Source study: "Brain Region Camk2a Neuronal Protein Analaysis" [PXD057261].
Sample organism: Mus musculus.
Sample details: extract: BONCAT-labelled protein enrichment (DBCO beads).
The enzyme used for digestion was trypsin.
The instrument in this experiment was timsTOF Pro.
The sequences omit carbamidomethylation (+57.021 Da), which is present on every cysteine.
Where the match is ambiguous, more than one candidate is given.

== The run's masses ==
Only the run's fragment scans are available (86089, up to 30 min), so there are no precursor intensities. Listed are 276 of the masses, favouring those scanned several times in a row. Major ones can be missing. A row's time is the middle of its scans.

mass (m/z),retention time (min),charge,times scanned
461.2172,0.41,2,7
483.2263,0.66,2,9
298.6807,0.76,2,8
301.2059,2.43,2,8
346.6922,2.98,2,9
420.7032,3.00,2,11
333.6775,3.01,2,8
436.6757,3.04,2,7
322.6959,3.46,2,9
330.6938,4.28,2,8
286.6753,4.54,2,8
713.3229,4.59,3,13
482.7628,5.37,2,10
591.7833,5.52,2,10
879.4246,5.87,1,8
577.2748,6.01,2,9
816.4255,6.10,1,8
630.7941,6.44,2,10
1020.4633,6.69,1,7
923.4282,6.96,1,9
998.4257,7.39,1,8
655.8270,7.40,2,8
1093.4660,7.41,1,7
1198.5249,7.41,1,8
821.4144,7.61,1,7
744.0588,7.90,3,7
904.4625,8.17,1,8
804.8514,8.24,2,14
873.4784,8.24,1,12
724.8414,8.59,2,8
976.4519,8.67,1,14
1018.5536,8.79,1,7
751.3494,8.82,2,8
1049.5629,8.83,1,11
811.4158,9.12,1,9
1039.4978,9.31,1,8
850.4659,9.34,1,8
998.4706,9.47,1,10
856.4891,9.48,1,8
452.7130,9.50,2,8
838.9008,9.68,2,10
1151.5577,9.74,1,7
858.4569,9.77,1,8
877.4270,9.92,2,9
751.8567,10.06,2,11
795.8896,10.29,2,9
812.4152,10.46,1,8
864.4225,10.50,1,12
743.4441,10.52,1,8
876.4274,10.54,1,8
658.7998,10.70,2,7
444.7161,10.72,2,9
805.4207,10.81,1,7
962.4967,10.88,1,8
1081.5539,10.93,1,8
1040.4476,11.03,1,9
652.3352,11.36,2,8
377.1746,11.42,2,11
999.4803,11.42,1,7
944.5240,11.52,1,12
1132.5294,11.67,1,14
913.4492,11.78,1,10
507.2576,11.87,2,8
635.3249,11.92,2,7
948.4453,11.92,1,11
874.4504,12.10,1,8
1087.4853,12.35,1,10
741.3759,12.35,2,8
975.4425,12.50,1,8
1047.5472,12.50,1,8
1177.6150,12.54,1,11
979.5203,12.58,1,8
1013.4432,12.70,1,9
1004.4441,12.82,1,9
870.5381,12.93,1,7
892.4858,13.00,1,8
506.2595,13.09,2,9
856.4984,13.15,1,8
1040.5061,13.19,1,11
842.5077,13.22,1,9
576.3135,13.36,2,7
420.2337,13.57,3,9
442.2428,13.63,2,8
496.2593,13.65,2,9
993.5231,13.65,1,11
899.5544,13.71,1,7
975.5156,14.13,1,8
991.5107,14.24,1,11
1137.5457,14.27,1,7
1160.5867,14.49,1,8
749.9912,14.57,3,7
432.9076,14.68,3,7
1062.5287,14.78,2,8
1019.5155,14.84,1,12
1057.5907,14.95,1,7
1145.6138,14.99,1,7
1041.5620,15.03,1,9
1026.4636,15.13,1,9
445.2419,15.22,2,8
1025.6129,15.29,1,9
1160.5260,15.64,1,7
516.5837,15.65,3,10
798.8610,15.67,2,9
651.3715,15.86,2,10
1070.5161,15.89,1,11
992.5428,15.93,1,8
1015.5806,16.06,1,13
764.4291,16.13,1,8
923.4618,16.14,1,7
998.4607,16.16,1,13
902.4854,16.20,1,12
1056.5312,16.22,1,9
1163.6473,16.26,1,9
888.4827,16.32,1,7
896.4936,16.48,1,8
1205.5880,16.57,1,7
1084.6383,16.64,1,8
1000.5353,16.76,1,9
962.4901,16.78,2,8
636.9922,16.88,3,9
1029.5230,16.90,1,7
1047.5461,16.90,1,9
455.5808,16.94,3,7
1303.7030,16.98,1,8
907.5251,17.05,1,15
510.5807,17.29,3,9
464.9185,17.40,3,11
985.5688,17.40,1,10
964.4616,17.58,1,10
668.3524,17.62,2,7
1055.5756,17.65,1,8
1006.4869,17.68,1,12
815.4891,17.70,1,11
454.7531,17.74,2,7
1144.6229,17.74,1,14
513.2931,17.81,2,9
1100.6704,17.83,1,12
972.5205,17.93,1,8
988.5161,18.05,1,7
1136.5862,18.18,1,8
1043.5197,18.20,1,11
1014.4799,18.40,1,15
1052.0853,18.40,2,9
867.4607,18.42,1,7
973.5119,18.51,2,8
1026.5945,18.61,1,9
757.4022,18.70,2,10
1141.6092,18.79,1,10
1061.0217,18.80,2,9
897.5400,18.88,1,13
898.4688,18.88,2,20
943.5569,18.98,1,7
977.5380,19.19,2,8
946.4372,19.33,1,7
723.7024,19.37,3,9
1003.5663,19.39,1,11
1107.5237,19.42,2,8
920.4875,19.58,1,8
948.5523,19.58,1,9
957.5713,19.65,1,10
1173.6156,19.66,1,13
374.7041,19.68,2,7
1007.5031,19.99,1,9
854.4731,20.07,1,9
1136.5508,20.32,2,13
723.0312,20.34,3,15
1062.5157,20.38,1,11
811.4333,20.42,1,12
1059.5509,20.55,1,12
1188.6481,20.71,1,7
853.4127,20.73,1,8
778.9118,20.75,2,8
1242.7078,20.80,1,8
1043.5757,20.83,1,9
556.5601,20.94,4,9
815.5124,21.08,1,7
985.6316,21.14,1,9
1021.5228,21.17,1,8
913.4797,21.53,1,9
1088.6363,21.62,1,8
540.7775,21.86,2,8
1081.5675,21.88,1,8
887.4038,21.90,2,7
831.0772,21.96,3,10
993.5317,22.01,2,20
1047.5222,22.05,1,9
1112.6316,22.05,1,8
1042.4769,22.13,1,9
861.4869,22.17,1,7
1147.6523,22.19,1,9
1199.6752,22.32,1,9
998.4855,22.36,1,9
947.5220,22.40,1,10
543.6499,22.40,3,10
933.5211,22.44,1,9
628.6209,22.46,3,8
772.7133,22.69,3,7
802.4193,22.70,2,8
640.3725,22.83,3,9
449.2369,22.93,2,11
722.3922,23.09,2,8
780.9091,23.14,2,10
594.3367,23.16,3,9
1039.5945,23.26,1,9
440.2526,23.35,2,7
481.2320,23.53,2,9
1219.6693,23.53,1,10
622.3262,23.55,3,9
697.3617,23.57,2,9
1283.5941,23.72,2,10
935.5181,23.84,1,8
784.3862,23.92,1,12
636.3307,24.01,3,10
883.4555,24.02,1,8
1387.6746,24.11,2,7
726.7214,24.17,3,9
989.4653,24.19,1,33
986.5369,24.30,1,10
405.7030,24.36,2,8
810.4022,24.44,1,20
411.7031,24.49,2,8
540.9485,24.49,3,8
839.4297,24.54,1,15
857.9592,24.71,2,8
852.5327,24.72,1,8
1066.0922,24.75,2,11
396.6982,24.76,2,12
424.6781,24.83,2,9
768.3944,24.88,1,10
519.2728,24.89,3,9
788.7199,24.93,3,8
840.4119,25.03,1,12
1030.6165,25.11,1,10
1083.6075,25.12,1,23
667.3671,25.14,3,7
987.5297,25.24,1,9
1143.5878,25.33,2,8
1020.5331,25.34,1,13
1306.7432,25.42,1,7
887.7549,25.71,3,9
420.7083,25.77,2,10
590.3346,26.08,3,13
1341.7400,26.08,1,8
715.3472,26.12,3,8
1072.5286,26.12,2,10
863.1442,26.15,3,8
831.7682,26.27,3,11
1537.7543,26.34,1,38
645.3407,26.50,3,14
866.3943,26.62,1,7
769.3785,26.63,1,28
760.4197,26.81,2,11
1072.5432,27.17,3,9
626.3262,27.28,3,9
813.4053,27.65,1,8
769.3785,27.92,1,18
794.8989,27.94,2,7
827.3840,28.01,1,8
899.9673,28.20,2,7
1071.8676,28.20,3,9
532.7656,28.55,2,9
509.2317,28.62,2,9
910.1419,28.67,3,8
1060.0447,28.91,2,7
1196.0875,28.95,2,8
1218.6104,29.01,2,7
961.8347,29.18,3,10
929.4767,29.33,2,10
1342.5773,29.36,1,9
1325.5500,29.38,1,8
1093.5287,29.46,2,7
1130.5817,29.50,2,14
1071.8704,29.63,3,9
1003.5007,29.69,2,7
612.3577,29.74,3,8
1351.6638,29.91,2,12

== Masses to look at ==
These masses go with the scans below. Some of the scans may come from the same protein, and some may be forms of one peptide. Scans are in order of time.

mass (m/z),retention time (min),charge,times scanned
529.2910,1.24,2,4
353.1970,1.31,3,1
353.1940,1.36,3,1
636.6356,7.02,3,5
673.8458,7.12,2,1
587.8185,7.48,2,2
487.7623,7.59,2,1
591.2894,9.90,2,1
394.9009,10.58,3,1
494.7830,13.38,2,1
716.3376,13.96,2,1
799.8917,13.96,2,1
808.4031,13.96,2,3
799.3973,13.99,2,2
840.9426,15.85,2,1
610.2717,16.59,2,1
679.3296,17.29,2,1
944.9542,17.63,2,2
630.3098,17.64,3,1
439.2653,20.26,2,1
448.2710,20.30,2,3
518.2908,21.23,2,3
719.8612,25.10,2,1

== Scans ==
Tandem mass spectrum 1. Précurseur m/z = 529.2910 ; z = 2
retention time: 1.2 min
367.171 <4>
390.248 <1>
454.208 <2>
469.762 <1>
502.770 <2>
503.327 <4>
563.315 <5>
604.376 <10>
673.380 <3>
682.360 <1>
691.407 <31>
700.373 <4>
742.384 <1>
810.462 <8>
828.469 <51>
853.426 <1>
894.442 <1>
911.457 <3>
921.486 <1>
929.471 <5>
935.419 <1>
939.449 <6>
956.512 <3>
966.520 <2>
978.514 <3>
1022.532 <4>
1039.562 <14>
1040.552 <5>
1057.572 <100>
Interpreted peaks:
mz,ion
367.17,b3
390.25,y3
454.21,b4
469.76,y8-H2O++
503.33,y4
604.38,y5
691.41,y6
810.46,y7-H2O
828.47,y7
894.44,b8-NH3
911.46,b8
956.51,y8
1057.57,prec
Candidate peptides:
1) TQHSTLSRK: almost certain, 99%

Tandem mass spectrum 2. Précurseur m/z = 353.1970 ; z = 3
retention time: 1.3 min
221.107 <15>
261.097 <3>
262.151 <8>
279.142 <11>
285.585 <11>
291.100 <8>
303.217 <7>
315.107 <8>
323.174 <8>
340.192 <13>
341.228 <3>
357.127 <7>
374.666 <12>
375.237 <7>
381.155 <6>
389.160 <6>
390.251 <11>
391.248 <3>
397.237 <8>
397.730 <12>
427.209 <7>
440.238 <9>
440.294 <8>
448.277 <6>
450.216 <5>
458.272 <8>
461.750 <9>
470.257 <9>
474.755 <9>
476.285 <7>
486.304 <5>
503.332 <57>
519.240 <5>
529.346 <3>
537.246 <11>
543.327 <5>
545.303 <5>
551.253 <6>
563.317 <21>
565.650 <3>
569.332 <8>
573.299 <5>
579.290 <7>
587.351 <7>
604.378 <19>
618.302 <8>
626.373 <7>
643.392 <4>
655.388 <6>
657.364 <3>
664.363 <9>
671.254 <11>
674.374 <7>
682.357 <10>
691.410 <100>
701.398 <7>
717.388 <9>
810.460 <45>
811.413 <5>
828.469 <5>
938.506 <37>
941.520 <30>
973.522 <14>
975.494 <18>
Same neutral mass as scan 1, at another charge and at about the same time. Shared peaks include scan 1's y3, y4, y5, y6 and y7.
Interpreted peaks:
mz,ion
303.22,y2
390.25,y3
458.27,int TLSR
470.26,y8-NH3++
486.30,y4-NH3
503.33,y4
537.25,b5-H2O
587.35,y5-NH3
604.38,y5
691.41,y6
810.46,y7-H2O
828.47,y7
Candidate peptides:
1) TQHSTLSRK: almost certain, 99%

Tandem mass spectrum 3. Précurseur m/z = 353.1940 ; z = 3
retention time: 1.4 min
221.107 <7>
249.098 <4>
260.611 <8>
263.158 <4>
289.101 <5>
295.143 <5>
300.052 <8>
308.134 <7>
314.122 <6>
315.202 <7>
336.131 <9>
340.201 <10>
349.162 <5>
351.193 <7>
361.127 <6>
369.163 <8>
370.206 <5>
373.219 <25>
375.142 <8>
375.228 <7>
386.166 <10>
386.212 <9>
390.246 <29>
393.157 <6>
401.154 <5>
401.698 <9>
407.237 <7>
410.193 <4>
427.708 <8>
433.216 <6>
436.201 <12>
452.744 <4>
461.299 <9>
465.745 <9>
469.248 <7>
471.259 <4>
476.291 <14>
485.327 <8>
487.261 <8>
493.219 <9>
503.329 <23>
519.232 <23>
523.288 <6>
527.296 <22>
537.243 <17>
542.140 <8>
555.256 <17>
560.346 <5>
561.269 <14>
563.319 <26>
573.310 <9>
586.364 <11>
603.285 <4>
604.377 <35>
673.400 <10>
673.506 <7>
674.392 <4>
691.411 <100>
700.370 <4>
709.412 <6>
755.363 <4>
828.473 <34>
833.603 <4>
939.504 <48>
The same neutral mass as scan 1, at another charge and at about the same time. Shared peaks include scan 1's y3, y4, y5, y6 and y7.
Interpreted peaks:
mz,ion
349.16,b3-H2O
373.22,y3-NH3
390.25,y3
436.20,b4-H2O
485.33,y4-H2O
503.33,y4
537.24,b5-H2O
555.26,b5
586.36,y5-H2O
604.38,y5
673.40,y6-H2O
674.39,y6-NH3
691.41,y6
755.36,b7
828.47,y7
939.50,y8-NH3
Candidate peptides:
1) TQHSTLSRK: almost certain, 99%

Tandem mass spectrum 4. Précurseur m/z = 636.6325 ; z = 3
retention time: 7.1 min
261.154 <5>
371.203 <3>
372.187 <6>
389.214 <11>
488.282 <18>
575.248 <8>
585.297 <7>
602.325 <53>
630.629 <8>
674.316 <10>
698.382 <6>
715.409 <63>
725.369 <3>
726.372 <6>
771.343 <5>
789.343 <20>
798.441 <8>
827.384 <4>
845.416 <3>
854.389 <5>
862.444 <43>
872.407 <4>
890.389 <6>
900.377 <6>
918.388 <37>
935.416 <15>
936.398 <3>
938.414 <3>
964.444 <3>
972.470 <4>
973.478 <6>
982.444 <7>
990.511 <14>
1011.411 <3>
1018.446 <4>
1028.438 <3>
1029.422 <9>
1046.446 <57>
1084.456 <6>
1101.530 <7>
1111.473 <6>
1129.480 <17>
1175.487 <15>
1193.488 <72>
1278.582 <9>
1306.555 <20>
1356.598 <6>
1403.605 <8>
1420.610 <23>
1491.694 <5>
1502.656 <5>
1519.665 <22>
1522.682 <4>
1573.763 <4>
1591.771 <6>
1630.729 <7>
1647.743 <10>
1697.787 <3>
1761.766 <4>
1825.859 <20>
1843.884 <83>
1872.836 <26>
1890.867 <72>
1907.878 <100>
Interpreted peaks: no ion series assigned
Candidate peptides: none found

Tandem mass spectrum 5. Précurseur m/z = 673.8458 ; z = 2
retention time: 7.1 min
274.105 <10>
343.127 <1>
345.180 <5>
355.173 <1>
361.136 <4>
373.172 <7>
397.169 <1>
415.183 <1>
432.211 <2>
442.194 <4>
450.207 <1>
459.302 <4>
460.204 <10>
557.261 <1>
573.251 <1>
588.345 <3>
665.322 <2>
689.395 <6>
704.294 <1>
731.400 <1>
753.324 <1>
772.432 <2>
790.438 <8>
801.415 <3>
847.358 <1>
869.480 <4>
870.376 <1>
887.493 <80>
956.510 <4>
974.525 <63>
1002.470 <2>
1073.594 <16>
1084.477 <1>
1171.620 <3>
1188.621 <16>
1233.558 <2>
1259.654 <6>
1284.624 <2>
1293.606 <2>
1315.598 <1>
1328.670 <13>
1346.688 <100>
Interpreted peaks:
mz,ion
274.11,b3
373.17,b4
432.21,a5
442.19,b5-H2O
459.30,y4
460.20,b5
557.26,b6
588.35,y5
689.40,y6
772.43,y7-H2O
790.44,y7
869.48,y8-H2O
870.38,b9-H2O
887.49,y8
956.51,y9-H2O
974.53,y9
1073.59,y10
1188.62,y11
1259.65,y12
1346.69,prec
Candidate peptides:
1) SADVSPTTEGVKR: almost certain, 99%

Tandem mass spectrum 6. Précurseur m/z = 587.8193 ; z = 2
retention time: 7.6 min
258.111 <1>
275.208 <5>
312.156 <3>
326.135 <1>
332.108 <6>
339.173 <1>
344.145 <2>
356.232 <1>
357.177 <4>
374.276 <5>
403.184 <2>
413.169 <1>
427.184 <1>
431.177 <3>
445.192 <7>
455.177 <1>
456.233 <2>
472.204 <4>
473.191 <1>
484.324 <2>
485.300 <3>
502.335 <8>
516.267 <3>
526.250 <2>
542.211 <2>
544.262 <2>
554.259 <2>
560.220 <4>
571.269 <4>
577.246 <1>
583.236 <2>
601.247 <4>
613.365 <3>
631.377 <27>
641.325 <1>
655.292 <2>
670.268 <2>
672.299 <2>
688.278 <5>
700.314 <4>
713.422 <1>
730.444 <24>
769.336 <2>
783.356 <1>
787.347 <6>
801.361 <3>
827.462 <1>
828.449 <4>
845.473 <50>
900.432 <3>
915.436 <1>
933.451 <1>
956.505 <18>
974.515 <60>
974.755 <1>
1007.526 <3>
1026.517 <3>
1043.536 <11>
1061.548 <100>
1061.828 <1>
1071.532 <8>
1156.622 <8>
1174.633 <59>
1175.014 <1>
Interpreted peaks:
mz,ion
258.11,int EQ
275.21,y2
312.16,b3-H2O
326.14,int EDV-H2O
332.11,int SED
344.15,int EDV
356.23,int QVK
357.18,int VEQ
374.28,y3
427.18,b4-H2O
431.18,int SEDV
445.19,b4
472.20,int DVEQ
473.19,int EDVE
484.32,y4-H2O
502.34,y4
516.27,a5
526.25,b5-H2O
544.26,b5
613.37,y5-H2O
631.38,y5
655.29,b6-H2O
713.42,y6-NH3
730.44,y6
783.36,b7-H2O
801.36,b7
827.46,y7-H2O
828.45,y7-NH3
845.47,y7
900.43,b8
956.51,y8-H2O
974.52,y8
1043.54,y9-H2O
1061.55,y9
1174.63,prec
Candidate peptides:
1) LSEDVEQVKK: almost certain, 99%

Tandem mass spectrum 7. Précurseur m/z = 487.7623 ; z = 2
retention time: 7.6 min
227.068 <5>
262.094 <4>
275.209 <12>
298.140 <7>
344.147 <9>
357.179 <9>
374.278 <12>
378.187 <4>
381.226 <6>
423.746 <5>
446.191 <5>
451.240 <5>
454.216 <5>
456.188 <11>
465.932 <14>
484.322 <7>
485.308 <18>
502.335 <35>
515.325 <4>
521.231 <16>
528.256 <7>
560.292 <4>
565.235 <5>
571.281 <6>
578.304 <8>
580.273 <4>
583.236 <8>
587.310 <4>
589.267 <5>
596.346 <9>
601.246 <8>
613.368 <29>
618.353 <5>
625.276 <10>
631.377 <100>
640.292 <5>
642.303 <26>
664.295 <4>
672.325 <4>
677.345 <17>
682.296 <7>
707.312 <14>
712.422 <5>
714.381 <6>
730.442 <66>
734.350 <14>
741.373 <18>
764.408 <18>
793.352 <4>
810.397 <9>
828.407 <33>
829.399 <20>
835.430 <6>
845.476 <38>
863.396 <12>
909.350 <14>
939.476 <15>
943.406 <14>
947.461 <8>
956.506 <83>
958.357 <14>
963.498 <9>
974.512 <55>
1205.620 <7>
Compared with scan 6, the neutral mass is about 200.11 Da lighter. Shared peaks include that scan's y2, y3, y4, y5, y6 and y7. Moved by the same mass: that scan's b5 to 344.15 (b3 here), b7 to 601.25 (b5 here).
Interpreted peaks:
mz,ion
227.07,b2-H2O
275.21,y2
344.15,b3
357.18,int VEQ
374.28,y3
484.32,y4-H2O
485.31,y4-NH3
502.34,y4
583.24,b5-H2O
601.25,b5
613.37,y5-H2O
631.38,y5
682.30,b6-H2O
712.42,y6-H2O
730.44,y6
810.40,b7-H2O
828.41,b7
845.48,y7
974.51,prec
Candidate peptides:
1) EDVEQVKK: almost certain, 99%

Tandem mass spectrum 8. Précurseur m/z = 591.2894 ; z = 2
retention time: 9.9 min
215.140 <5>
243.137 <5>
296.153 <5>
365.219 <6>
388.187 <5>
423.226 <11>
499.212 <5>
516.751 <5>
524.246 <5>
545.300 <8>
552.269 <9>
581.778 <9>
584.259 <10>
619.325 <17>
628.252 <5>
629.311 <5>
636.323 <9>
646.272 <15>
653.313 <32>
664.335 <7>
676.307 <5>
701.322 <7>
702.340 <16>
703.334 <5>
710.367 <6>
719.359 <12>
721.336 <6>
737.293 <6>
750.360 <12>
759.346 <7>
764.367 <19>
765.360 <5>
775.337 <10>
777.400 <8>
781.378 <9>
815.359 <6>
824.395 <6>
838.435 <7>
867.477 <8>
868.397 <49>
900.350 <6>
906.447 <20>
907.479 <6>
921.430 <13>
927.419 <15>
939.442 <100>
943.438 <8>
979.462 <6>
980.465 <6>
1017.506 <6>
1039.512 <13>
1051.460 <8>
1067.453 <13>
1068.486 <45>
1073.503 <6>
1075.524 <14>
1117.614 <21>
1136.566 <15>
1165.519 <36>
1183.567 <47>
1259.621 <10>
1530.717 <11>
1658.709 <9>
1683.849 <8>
Interpreted peaks:
mz,ion
215.14,a2
243.14,b2
423.23,y3
552.27,y4
653.31,y5
759.35,b7
781.38,y6
868.40,y7
921.43,y8-H2O
939.44,y8
1051.46,y9-NH3
1068.49,y9
Candidate peptides:
1) IEASQTEFEK: almost certain, 99%

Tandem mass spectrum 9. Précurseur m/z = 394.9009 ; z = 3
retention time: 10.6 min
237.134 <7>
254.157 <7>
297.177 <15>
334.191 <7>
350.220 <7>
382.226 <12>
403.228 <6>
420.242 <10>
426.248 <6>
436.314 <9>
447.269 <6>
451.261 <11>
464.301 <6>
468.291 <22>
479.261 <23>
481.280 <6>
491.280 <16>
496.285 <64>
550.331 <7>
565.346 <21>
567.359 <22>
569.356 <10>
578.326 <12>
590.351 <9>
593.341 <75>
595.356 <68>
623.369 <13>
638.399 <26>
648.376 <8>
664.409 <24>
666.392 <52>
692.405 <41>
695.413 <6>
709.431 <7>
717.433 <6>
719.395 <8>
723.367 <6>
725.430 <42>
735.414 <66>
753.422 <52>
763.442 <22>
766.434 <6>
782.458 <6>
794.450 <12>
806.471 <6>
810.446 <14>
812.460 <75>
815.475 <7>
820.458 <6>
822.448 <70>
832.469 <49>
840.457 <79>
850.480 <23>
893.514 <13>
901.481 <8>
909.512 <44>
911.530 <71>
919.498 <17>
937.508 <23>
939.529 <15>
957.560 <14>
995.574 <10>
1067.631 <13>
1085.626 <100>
Interpreted peaks: no ion series assigned
Candidate peptides: unassigned

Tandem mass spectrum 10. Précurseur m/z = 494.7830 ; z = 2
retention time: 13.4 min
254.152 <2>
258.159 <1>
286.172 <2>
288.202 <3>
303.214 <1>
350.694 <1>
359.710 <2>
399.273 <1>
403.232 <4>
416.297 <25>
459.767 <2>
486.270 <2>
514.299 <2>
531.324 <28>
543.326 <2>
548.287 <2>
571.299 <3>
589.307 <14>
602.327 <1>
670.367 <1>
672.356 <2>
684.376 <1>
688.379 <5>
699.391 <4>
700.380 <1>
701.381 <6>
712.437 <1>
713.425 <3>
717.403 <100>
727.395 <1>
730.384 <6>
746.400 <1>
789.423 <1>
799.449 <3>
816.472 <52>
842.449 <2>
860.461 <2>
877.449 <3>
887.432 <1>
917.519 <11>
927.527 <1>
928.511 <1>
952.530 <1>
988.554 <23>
Interpreted peaks:
mz,ion
254.15,b3-H2O
303.21,y2
350.69,y5-NH3++
399.27,y3-NH3
416.30,y3
486.27,prec-NH3++
514.30,y4-NH3
531.32,y4
571.30,int WDLR
699.39,y5-H2O
700.38,y5-NH3
717.40,y5
799.45,y6-NH3
816.47,y6
842.45,b7
917.52,y7
988.55,prec
Candidate peptides:
1) ATVWDLRK: almost certain, 99%

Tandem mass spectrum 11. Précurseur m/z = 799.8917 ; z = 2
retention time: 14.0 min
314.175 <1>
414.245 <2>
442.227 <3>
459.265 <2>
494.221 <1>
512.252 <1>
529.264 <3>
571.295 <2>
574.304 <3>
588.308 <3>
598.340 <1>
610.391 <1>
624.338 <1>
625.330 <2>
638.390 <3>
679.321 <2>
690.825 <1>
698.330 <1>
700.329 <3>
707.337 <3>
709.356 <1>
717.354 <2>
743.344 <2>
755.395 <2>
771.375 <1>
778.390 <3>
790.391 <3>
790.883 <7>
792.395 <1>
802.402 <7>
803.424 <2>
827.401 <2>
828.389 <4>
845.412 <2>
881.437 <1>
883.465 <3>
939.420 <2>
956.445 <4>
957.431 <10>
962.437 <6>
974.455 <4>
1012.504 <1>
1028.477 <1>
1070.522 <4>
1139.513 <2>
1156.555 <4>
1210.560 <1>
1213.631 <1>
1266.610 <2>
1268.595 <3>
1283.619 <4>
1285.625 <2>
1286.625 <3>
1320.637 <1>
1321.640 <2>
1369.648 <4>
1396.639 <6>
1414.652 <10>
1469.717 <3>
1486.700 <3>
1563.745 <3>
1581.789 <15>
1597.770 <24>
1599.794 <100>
Interpreted peaks:
mz,ion
314.18,b3
459.27,y4
494.22,b5-H2O
588.31,y5
625.33,b6
700.33,y6-NH3
717.35,y6
790.88,prec-H2O++
827.40,y7-H2O
828.39,y7-NH3
845.41,y7
956.45,y8-H2O
957.43,y8-NH3
974.46,y8
1070.52,y9-NH3
1156.56,y10-H2O
1268.60,y11-NH3
1285.63,y11
1396.64,y12-H2O
1414.65,y12
Candidate peptides:
1) AIEQ(-nh3)SIEQEEGLNR: less likely, 15%
2) AIEQSIEQ(-nh3)EEGLNR: less likely, 10%
3) something else: more likely than not, 75%

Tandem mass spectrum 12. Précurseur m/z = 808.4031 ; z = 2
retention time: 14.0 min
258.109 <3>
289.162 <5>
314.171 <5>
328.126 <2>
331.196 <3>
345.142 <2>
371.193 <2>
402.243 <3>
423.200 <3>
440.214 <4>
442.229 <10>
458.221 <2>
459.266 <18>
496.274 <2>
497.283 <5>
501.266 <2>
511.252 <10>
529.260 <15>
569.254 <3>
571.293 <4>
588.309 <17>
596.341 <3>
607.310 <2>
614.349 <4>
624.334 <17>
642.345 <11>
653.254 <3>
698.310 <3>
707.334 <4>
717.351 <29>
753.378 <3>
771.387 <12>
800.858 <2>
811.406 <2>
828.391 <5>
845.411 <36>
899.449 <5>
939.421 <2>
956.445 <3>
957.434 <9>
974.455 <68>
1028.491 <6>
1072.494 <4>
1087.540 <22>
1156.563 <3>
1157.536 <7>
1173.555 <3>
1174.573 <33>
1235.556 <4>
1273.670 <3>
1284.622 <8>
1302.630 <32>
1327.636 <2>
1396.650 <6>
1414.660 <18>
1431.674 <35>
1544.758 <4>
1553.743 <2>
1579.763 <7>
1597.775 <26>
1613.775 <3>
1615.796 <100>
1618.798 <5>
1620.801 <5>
Interpreted peaks:
mz,ion
258.11,int EQ
289.16,y2
314.17,b3
345.14,int EQS
371.19,int IEQ
402.24,y3
442.23,b4
458.22,int IEQS
459.27,y4
501.27,a5
511.25,b5-H2O
529.26,b5
588.31,y5
614.35,a6
624.33,b6-H2O
642.35,b6
707.33,y12-H2O++
717.35,y6
753.38,b7-H2O
771.39,b7
828.39,y7-NH3
845.41,y7
899.45,b8
956.45,y8-H2O
957.43,y8-NH3
974.46,y8
1028.49,b9
1087.54,y9
1156.56,y10-H2O
1157.54,b10
1174.57,y10
1284.62,y11-H2O
1302.63,y11
1327.64,b12
1431.67,y12
1544.76,y13
1615.80,prec
Candidate peptides:
1) AIEQSIEQEEGLNR: almost certain, 99%

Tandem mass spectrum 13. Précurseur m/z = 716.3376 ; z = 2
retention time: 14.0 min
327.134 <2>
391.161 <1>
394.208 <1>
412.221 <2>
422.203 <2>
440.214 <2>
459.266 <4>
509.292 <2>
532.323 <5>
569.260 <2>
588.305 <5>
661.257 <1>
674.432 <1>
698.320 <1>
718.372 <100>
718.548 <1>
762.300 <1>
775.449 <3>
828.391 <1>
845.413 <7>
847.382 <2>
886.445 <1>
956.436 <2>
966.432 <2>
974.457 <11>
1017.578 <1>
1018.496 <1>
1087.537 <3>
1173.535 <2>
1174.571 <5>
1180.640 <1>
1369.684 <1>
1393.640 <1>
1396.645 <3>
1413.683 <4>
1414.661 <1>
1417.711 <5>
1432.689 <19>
Relative to scan 12, this peptide measures about 184.13 Da lighter. Recurring here: that scan's y4, y5, y7, y8, y9 and y10.
Interpreted peaks:
mz,ion
327.13,b3-H2O
440.21,b4-H2O
459.27,y4
569.26,b5-H2O
588.31,y5
828.39,y7-NH3
845.41,y7
956.44,y8-H2O
974.46,y8
1087.54,y9
1174.57,y10
Candidate peptides:
1) EQSIEQEEGLNR: almost certain, 99%

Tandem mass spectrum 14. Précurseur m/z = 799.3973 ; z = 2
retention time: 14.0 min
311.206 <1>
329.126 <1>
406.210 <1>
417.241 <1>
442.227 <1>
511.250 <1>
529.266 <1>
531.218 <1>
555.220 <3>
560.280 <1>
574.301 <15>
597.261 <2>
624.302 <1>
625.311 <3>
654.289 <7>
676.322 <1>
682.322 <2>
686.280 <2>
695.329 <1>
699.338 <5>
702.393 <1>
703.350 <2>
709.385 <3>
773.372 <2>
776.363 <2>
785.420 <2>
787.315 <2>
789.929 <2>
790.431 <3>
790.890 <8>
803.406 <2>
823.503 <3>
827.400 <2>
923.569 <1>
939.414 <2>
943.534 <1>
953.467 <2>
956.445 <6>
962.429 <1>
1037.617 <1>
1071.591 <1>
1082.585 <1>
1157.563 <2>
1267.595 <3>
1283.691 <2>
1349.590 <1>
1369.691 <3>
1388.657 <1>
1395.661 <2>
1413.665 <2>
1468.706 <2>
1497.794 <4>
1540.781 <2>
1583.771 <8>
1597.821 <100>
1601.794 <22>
Interpreted peaks:
mz,ion
442.23,b4
511.25,b5-H2O
529.27,b5
625.31,b6-NH3
682.32,y6-NH3
699.34,y6
790.89,prec-NH3++
827.40,y7
939.41,y8-NH3
956.45,y8
1267.60,y11-NH3
1395.66,y12-H2O
1413.67,y12
Candidate peptides:
1) AIEQSIEQEE(-h2o)GLNR: less likely, 20%
2) AIEQSIEQE(-h2o)EGLNR: less likely, 20%
3) something else: about even, 60%

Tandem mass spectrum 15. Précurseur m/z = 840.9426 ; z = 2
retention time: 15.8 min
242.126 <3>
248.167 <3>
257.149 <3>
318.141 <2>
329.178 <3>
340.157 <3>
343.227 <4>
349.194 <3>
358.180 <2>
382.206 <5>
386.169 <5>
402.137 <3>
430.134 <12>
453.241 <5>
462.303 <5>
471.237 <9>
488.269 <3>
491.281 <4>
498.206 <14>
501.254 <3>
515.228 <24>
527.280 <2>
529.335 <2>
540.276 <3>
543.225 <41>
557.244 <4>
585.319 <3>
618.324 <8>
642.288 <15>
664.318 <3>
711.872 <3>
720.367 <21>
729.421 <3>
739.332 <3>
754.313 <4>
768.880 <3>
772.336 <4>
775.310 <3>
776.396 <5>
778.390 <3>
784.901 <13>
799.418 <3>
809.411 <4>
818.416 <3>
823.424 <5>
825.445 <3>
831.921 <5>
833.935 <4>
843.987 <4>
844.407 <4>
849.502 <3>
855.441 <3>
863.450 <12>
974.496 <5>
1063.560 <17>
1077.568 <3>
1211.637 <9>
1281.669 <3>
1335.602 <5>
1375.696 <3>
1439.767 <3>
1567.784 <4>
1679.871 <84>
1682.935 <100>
Interpreted peaks:
mz,ion
329.18,b3
382.21,b4-H2O
453.24,b5-H2O
491.28,y4
618.32,b6
711.87,y14-NH3++
720.37,y14++
863.45,y8
1063.56,y10
1281.67,y12
1567.78,y15
Candidate peptides:
1) IQSAAFSISADVKDTK: highly likely, 90%

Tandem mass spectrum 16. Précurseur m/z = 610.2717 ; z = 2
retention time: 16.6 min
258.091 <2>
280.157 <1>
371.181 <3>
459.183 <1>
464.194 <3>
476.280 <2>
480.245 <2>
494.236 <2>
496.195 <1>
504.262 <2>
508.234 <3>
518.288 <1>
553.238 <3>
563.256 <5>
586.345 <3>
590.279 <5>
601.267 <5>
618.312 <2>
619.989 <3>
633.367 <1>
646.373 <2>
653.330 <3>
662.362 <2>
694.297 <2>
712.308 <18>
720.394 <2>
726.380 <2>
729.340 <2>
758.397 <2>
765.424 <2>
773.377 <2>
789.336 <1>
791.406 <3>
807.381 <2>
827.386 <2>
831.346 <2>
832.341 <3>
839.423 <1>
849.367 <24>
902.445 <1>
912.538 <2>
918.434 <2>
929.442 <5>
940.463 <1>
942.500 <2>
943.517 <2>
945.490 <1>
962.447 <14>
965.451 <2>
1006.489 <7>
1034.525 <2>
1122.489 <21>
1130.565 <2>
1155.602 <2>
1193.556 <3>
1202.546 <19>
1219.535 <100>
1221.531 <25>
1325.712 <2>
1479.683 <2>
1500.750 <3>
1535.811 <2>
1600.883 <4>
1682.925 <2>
Interpreted peaks:
mz,ion
258.09,b2
371.18,b3
464.19,y3
508.23,b4
553.24,y8-NH3++
601.27,prec-H2O++
694.30,y5-H2O
712.31,y5
831.35,y6-H2O
832.34,y6-NH3
849.37,y6
962.45,y7
1122.49,y8
1219.54,prec
Candidate peptides:
1) PCLHTFCER: almost certain, 99%

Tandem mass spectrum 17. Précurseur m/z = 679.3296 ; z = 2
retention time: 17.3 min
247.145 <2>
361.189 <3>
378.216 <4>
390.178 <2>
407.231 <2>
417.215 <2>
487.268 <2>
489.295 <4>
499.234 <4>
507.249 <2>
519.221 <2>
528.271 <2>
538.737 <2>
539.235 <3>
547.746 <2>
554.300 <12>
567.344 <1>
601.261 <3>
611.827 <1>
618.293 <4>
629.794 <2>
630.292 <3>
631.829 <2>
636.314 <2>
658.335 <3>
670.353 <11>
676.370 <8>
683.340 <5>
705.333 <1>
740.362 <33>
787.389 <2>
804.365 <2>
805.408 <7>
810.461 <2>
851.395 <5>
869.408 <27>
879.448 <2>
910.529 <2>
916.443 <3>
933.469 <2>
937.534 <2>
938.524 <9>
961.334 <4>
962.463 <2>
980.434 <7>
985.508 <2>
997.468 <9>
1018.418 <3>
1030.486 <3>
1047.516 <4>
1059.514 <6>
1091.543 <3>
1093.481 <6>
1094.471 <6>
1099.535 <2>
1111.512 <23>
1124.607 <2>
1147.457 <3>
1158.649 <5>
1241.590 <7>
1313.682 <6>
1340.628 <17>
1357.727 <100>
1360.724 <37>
Interpreted peaks:
mz,ion
247.15,b2
361.19,b3
390.18,int FNQ
407.23,y3
499.23,y8++
519.22,int FNQE
547.75,y9-NH3++
554.30,y4
601.26,b5-NH3
618.29,b5
629.79,y10++
676.37,y6-CH4SO
683.34,y5
740.36,y6
804.37,b7
805.41,y7-CH4SO
851.40,y7-H2O
869.41,y7
933.47,y8-CH4SO
980.43,y8-NH3
997.47,y8
1047.52,y9-CH4SO
1093.48,y9-H2O
1094.47,y9-NH3
1111.51,y9
Candidate peptides:
1) VFNQEGEFM(ox)LK: almost certain, 99%

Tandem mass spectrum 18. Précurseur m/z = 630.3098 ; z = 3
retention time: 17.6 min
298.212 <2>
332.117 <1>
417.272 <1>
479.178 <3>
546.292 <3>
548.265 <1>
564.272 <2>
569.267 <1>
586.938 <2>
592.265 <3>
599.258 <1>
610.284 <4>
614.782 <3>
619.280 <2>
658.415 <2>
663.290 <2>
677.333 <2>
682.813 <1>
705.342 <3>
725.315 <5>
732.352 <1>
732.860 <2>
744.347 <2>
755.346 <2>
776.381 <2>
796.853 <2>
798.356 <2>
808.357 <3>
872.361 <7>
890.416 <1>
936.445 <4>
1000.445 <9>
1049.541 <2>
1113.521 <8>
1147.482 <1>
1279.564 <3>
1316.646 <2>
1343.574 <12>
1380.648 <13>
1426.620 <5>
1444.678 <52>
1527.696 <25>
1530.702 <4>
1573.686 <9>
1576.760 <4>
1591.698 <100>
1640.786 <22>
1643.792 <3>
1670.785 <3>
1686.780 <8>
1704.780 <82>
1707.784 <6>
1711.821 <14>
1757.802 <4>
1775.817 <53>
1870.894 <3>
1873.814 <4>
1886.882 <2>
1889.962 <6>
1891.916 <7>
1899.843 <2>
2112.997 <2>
Interpreted peaks:
mz,ion
298.21,b3
479.18,int FTDD
548.27,y9-H2O++
592.27,y5-H2O
610.28,y5
614.78,y10++
663.29,y11-H2O++
725.32,y6
776.38,b7
872.36,y7
936.45,y8-CH4SO
1000.45,y8
1113.52,y9
1343.57,y11
1426.62,y12-H2O
1527.70,y13-CH4SO
1573.69,y13-H2O
1591.70,y13
1640.79,y14-CH4SO
1686.78,y14-H2O
1704.78,y14
1711.82,y15-CH4SO
1757.80,y15-H2O
1775.82,y15
Candidate peptides:
1) LAIFTDDIKM(ox)DSQM(ox)TK: almost certain, 99%

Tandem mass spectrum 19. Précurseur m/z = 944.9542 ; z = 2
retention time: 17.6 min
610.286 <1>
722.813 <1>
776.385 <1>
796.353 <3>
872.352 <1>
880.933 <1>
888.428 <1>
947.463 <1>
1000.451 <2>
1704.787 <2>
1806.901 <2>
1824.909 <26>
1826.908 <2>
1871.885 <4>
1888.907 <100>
Same neutral mass as scan 18, in a different charge state and at about the same time. Shared peaks include that scan's b7, y5, y7, y8 and y14.
Interpreted peaks:
mz,ion
610.29,y5
722.81,y12++
776.39,b7
796.35,y13++
872.35,y7
888.43,y15++
1000.45,y8
1704.79,y14
1888.91,prec
Candidate peptides:
1) LAIFTDDIKM(ox)DSQM(ox)TK: highly likely, 90%

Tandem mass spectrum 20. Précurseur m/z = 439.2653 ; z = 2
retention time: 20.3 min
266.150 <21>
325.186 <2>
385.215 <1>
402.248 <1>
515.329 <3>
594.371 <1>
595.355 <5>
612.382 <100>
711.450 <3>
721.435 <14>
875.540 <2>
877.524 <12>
Interpreted peaks:
mz,ion
266.15,b3
515.33,y5
595.36,y6-NH3
612.38,y6
877.52,prec
Candidate peptides:
1) VPS(-h2o)PGLLGR: about even, 40%
2) something else: about even, 60%

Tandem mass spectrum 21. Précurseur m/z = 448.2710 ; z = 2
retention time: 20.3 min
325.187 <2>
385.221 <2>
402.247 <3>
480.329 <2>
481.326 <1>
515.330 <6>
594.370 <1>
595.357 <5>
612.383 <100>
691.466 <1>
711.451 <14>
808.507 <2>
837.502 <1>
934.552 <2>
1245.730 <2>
Interpreted peaks:
mz,ion
515.33,y5
595.36,y6-NH3
612.38,y6
Candidate peptides:
1) VPSPGLLGR: more likely than not, 70%
2) something else: less likely, 30%

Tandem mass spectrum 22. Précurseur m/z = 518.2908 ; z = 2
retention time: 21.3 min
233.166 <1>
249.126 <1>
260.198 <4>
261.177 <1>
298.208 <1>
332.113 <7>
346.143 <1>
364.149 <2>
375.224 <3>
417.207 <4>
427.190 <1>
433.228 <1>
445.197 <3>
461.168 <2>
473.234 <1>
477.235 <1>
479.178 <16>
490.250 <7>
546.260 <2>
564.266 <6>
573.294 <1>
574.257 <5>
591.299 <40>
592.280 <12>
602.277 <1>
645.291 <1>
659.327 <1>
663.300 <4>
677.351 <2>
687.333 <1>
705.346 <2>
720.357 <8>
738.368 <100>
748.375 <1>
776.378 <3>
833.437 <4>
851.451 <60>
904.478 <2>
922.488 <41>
Compared with scan 18, this peptide measures about 853.34 Da lighter. The peaks in common include scan 18's b7. Shifted by that mass: that scan's y13 to 738.37 (y6 here), y14 to 851.45 (y7 here), y15 to 922.49 (y8 here).
Interpreted peaks:
mz,ion
260.20,y2
364.15,int FTD
375.22,y3
477.24,int IFTD
479.18,int FTDD
490.25,y4
573.29,y5-H2O
591.30,y5
720.36,y6-H2O
738.37,y6
776.38,b7
833.44,y7-H2O
851.45,y7
904.48,y8-H2O
922.49,y8
Candidate peptides:
1) LAIFTDDIK: almost certain, 99%

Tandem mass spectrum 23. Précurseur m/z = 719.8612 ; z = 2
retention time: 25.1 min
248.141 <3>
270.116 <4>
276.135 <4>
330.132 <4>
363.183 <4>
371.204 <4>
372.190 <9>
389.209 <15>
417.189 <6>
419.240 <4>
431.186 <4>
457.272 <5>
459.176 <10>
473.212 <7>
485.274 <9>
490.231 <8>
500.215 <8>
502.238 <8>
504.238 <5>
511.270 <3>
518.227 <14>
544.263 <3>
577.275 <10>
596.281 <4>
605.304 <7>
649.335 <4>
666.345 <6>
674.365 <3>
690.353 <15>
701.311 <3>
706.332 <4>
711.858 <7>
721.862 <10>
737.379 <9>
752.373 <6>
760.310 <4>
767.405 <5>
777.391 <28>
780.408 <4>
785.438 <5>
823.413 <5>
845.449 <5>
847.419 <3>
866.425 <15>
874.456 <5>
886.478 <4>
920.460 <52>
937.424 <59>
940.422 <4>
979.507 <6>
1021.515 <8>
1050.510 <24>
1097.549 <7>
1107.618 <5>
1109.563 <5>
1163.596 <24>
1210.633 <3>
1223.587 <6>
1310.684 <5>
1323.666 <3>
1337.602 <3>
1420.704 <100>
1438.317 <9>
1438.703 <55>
Interpreted peaks:
mz,ion
248.14,a2
276.14,b2
371.20,b3-H2O
372.19,b3-NH3
485.27,b4-NH3
577.28,y4
690.35,y5
777.39,y6
937.42,y7
1050.51,y8
1163.60,y9
1310.68,y10
Candidate peptides:
1) QFLICSICLER: almost certain, 99%
Likely also present: GPDFTPAFADFPR/2 at m/z 719.34, with y3 419.24, b5 518.23, y5 605.30, y6 752.37, y7 823.41, y8 920.46, y9 1021.52

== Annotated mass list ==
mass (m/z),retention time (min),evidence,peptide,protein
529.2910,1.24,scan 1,TQHSTLSRK,Stx1b (or a close relative)
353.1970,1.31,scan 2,TQHSTLSRK,Stx1b (or a close relative)
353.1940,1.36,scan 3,TQHSTLSRK,Stx1b (or a close relative)
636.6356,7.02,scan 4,unlabelled,-
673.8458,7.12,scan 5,SADVSPTTEGVKR,Trim2
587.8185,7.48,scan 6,LSEDVEQVKK,Stx1b
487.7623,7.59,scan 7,EDVEQVKK,Stx1b
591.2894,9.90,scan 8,IEASQTEFEK,Sec31a
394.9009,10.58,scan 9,unlabelled,-
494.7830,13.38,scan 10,ATVWDLRK,Sec31a
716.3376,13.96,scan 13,EQSIEQEEGLNR,Stx1b (or a close relative)
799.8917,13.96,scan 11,AIEQ(-nh3)SIEQEEGLNR (only a guess),"Stx1b, if the peptide is right"
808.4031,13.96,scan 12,AIEQSIEQEEGLNR,Stx1b
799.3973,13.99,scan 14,AIEQSIEQEE(-h2o)GLNR (only a guess),"Stx1b, if the peptide is right"
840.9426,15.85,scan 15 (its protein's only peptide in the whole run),IQSAAFSISADVKDTK,Ylpm1 (rests on one peptide)
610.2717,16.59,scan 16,PCLHTFCER,Trim2 (or a close relative)
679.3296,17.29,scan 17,VFNQEGEFM(ox)LK,Trim2
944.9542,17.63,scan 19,LAIFTDDIKM(ox)DSQM(ox)TK,Stx1b
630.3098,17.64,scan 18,LAIFTDDIKM(ox)DSQM(ox)TK,Stx1b
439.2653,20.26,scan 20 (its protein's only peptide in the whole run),VPS(-h2o)PGLLGR (only a guess),"Pcdh15 (or a close relative), if the peptide is right (rests on one peptide)"
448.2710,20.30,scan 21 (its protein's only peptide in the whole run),VPSPGLLGR (uncertain),"Pcdh15 (or a close relative), if the peptide is right (rests on one peptide)"
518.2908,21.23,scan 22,LAIFTDDIK,Stx1b
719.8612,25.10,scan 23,QFLICSICLER,Trim2

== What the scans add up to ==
- Scans 1, 2, 3, 6, 7, 12, 13, 18, 19 and 22: 7 peptides of Syntaxin-1B (Stx1b, P61264). These scans cover residues 46-55, 94-107, 117-125 and 173-188 of its 288 residues. 2 of the peptides could also come from a close relative. Scans 11 and 14 may belong here too.
- Scans 5, 16, 17 and 23: 4 peptides of Tripartite motif-containing protein 2 (Trim2, Q9ESN6). These scans cover residues 19-29, 37-45, 424-436 and 648-658 of its 744 residues. 1 of the peptides could also come from a close relative.
- Scans 8 and 10: 2 peptides of Protein transport protein Sec31A (Sec31a, Q3UPL0). These scans cover residues 193-200 and 461-470 of its 1230 residues.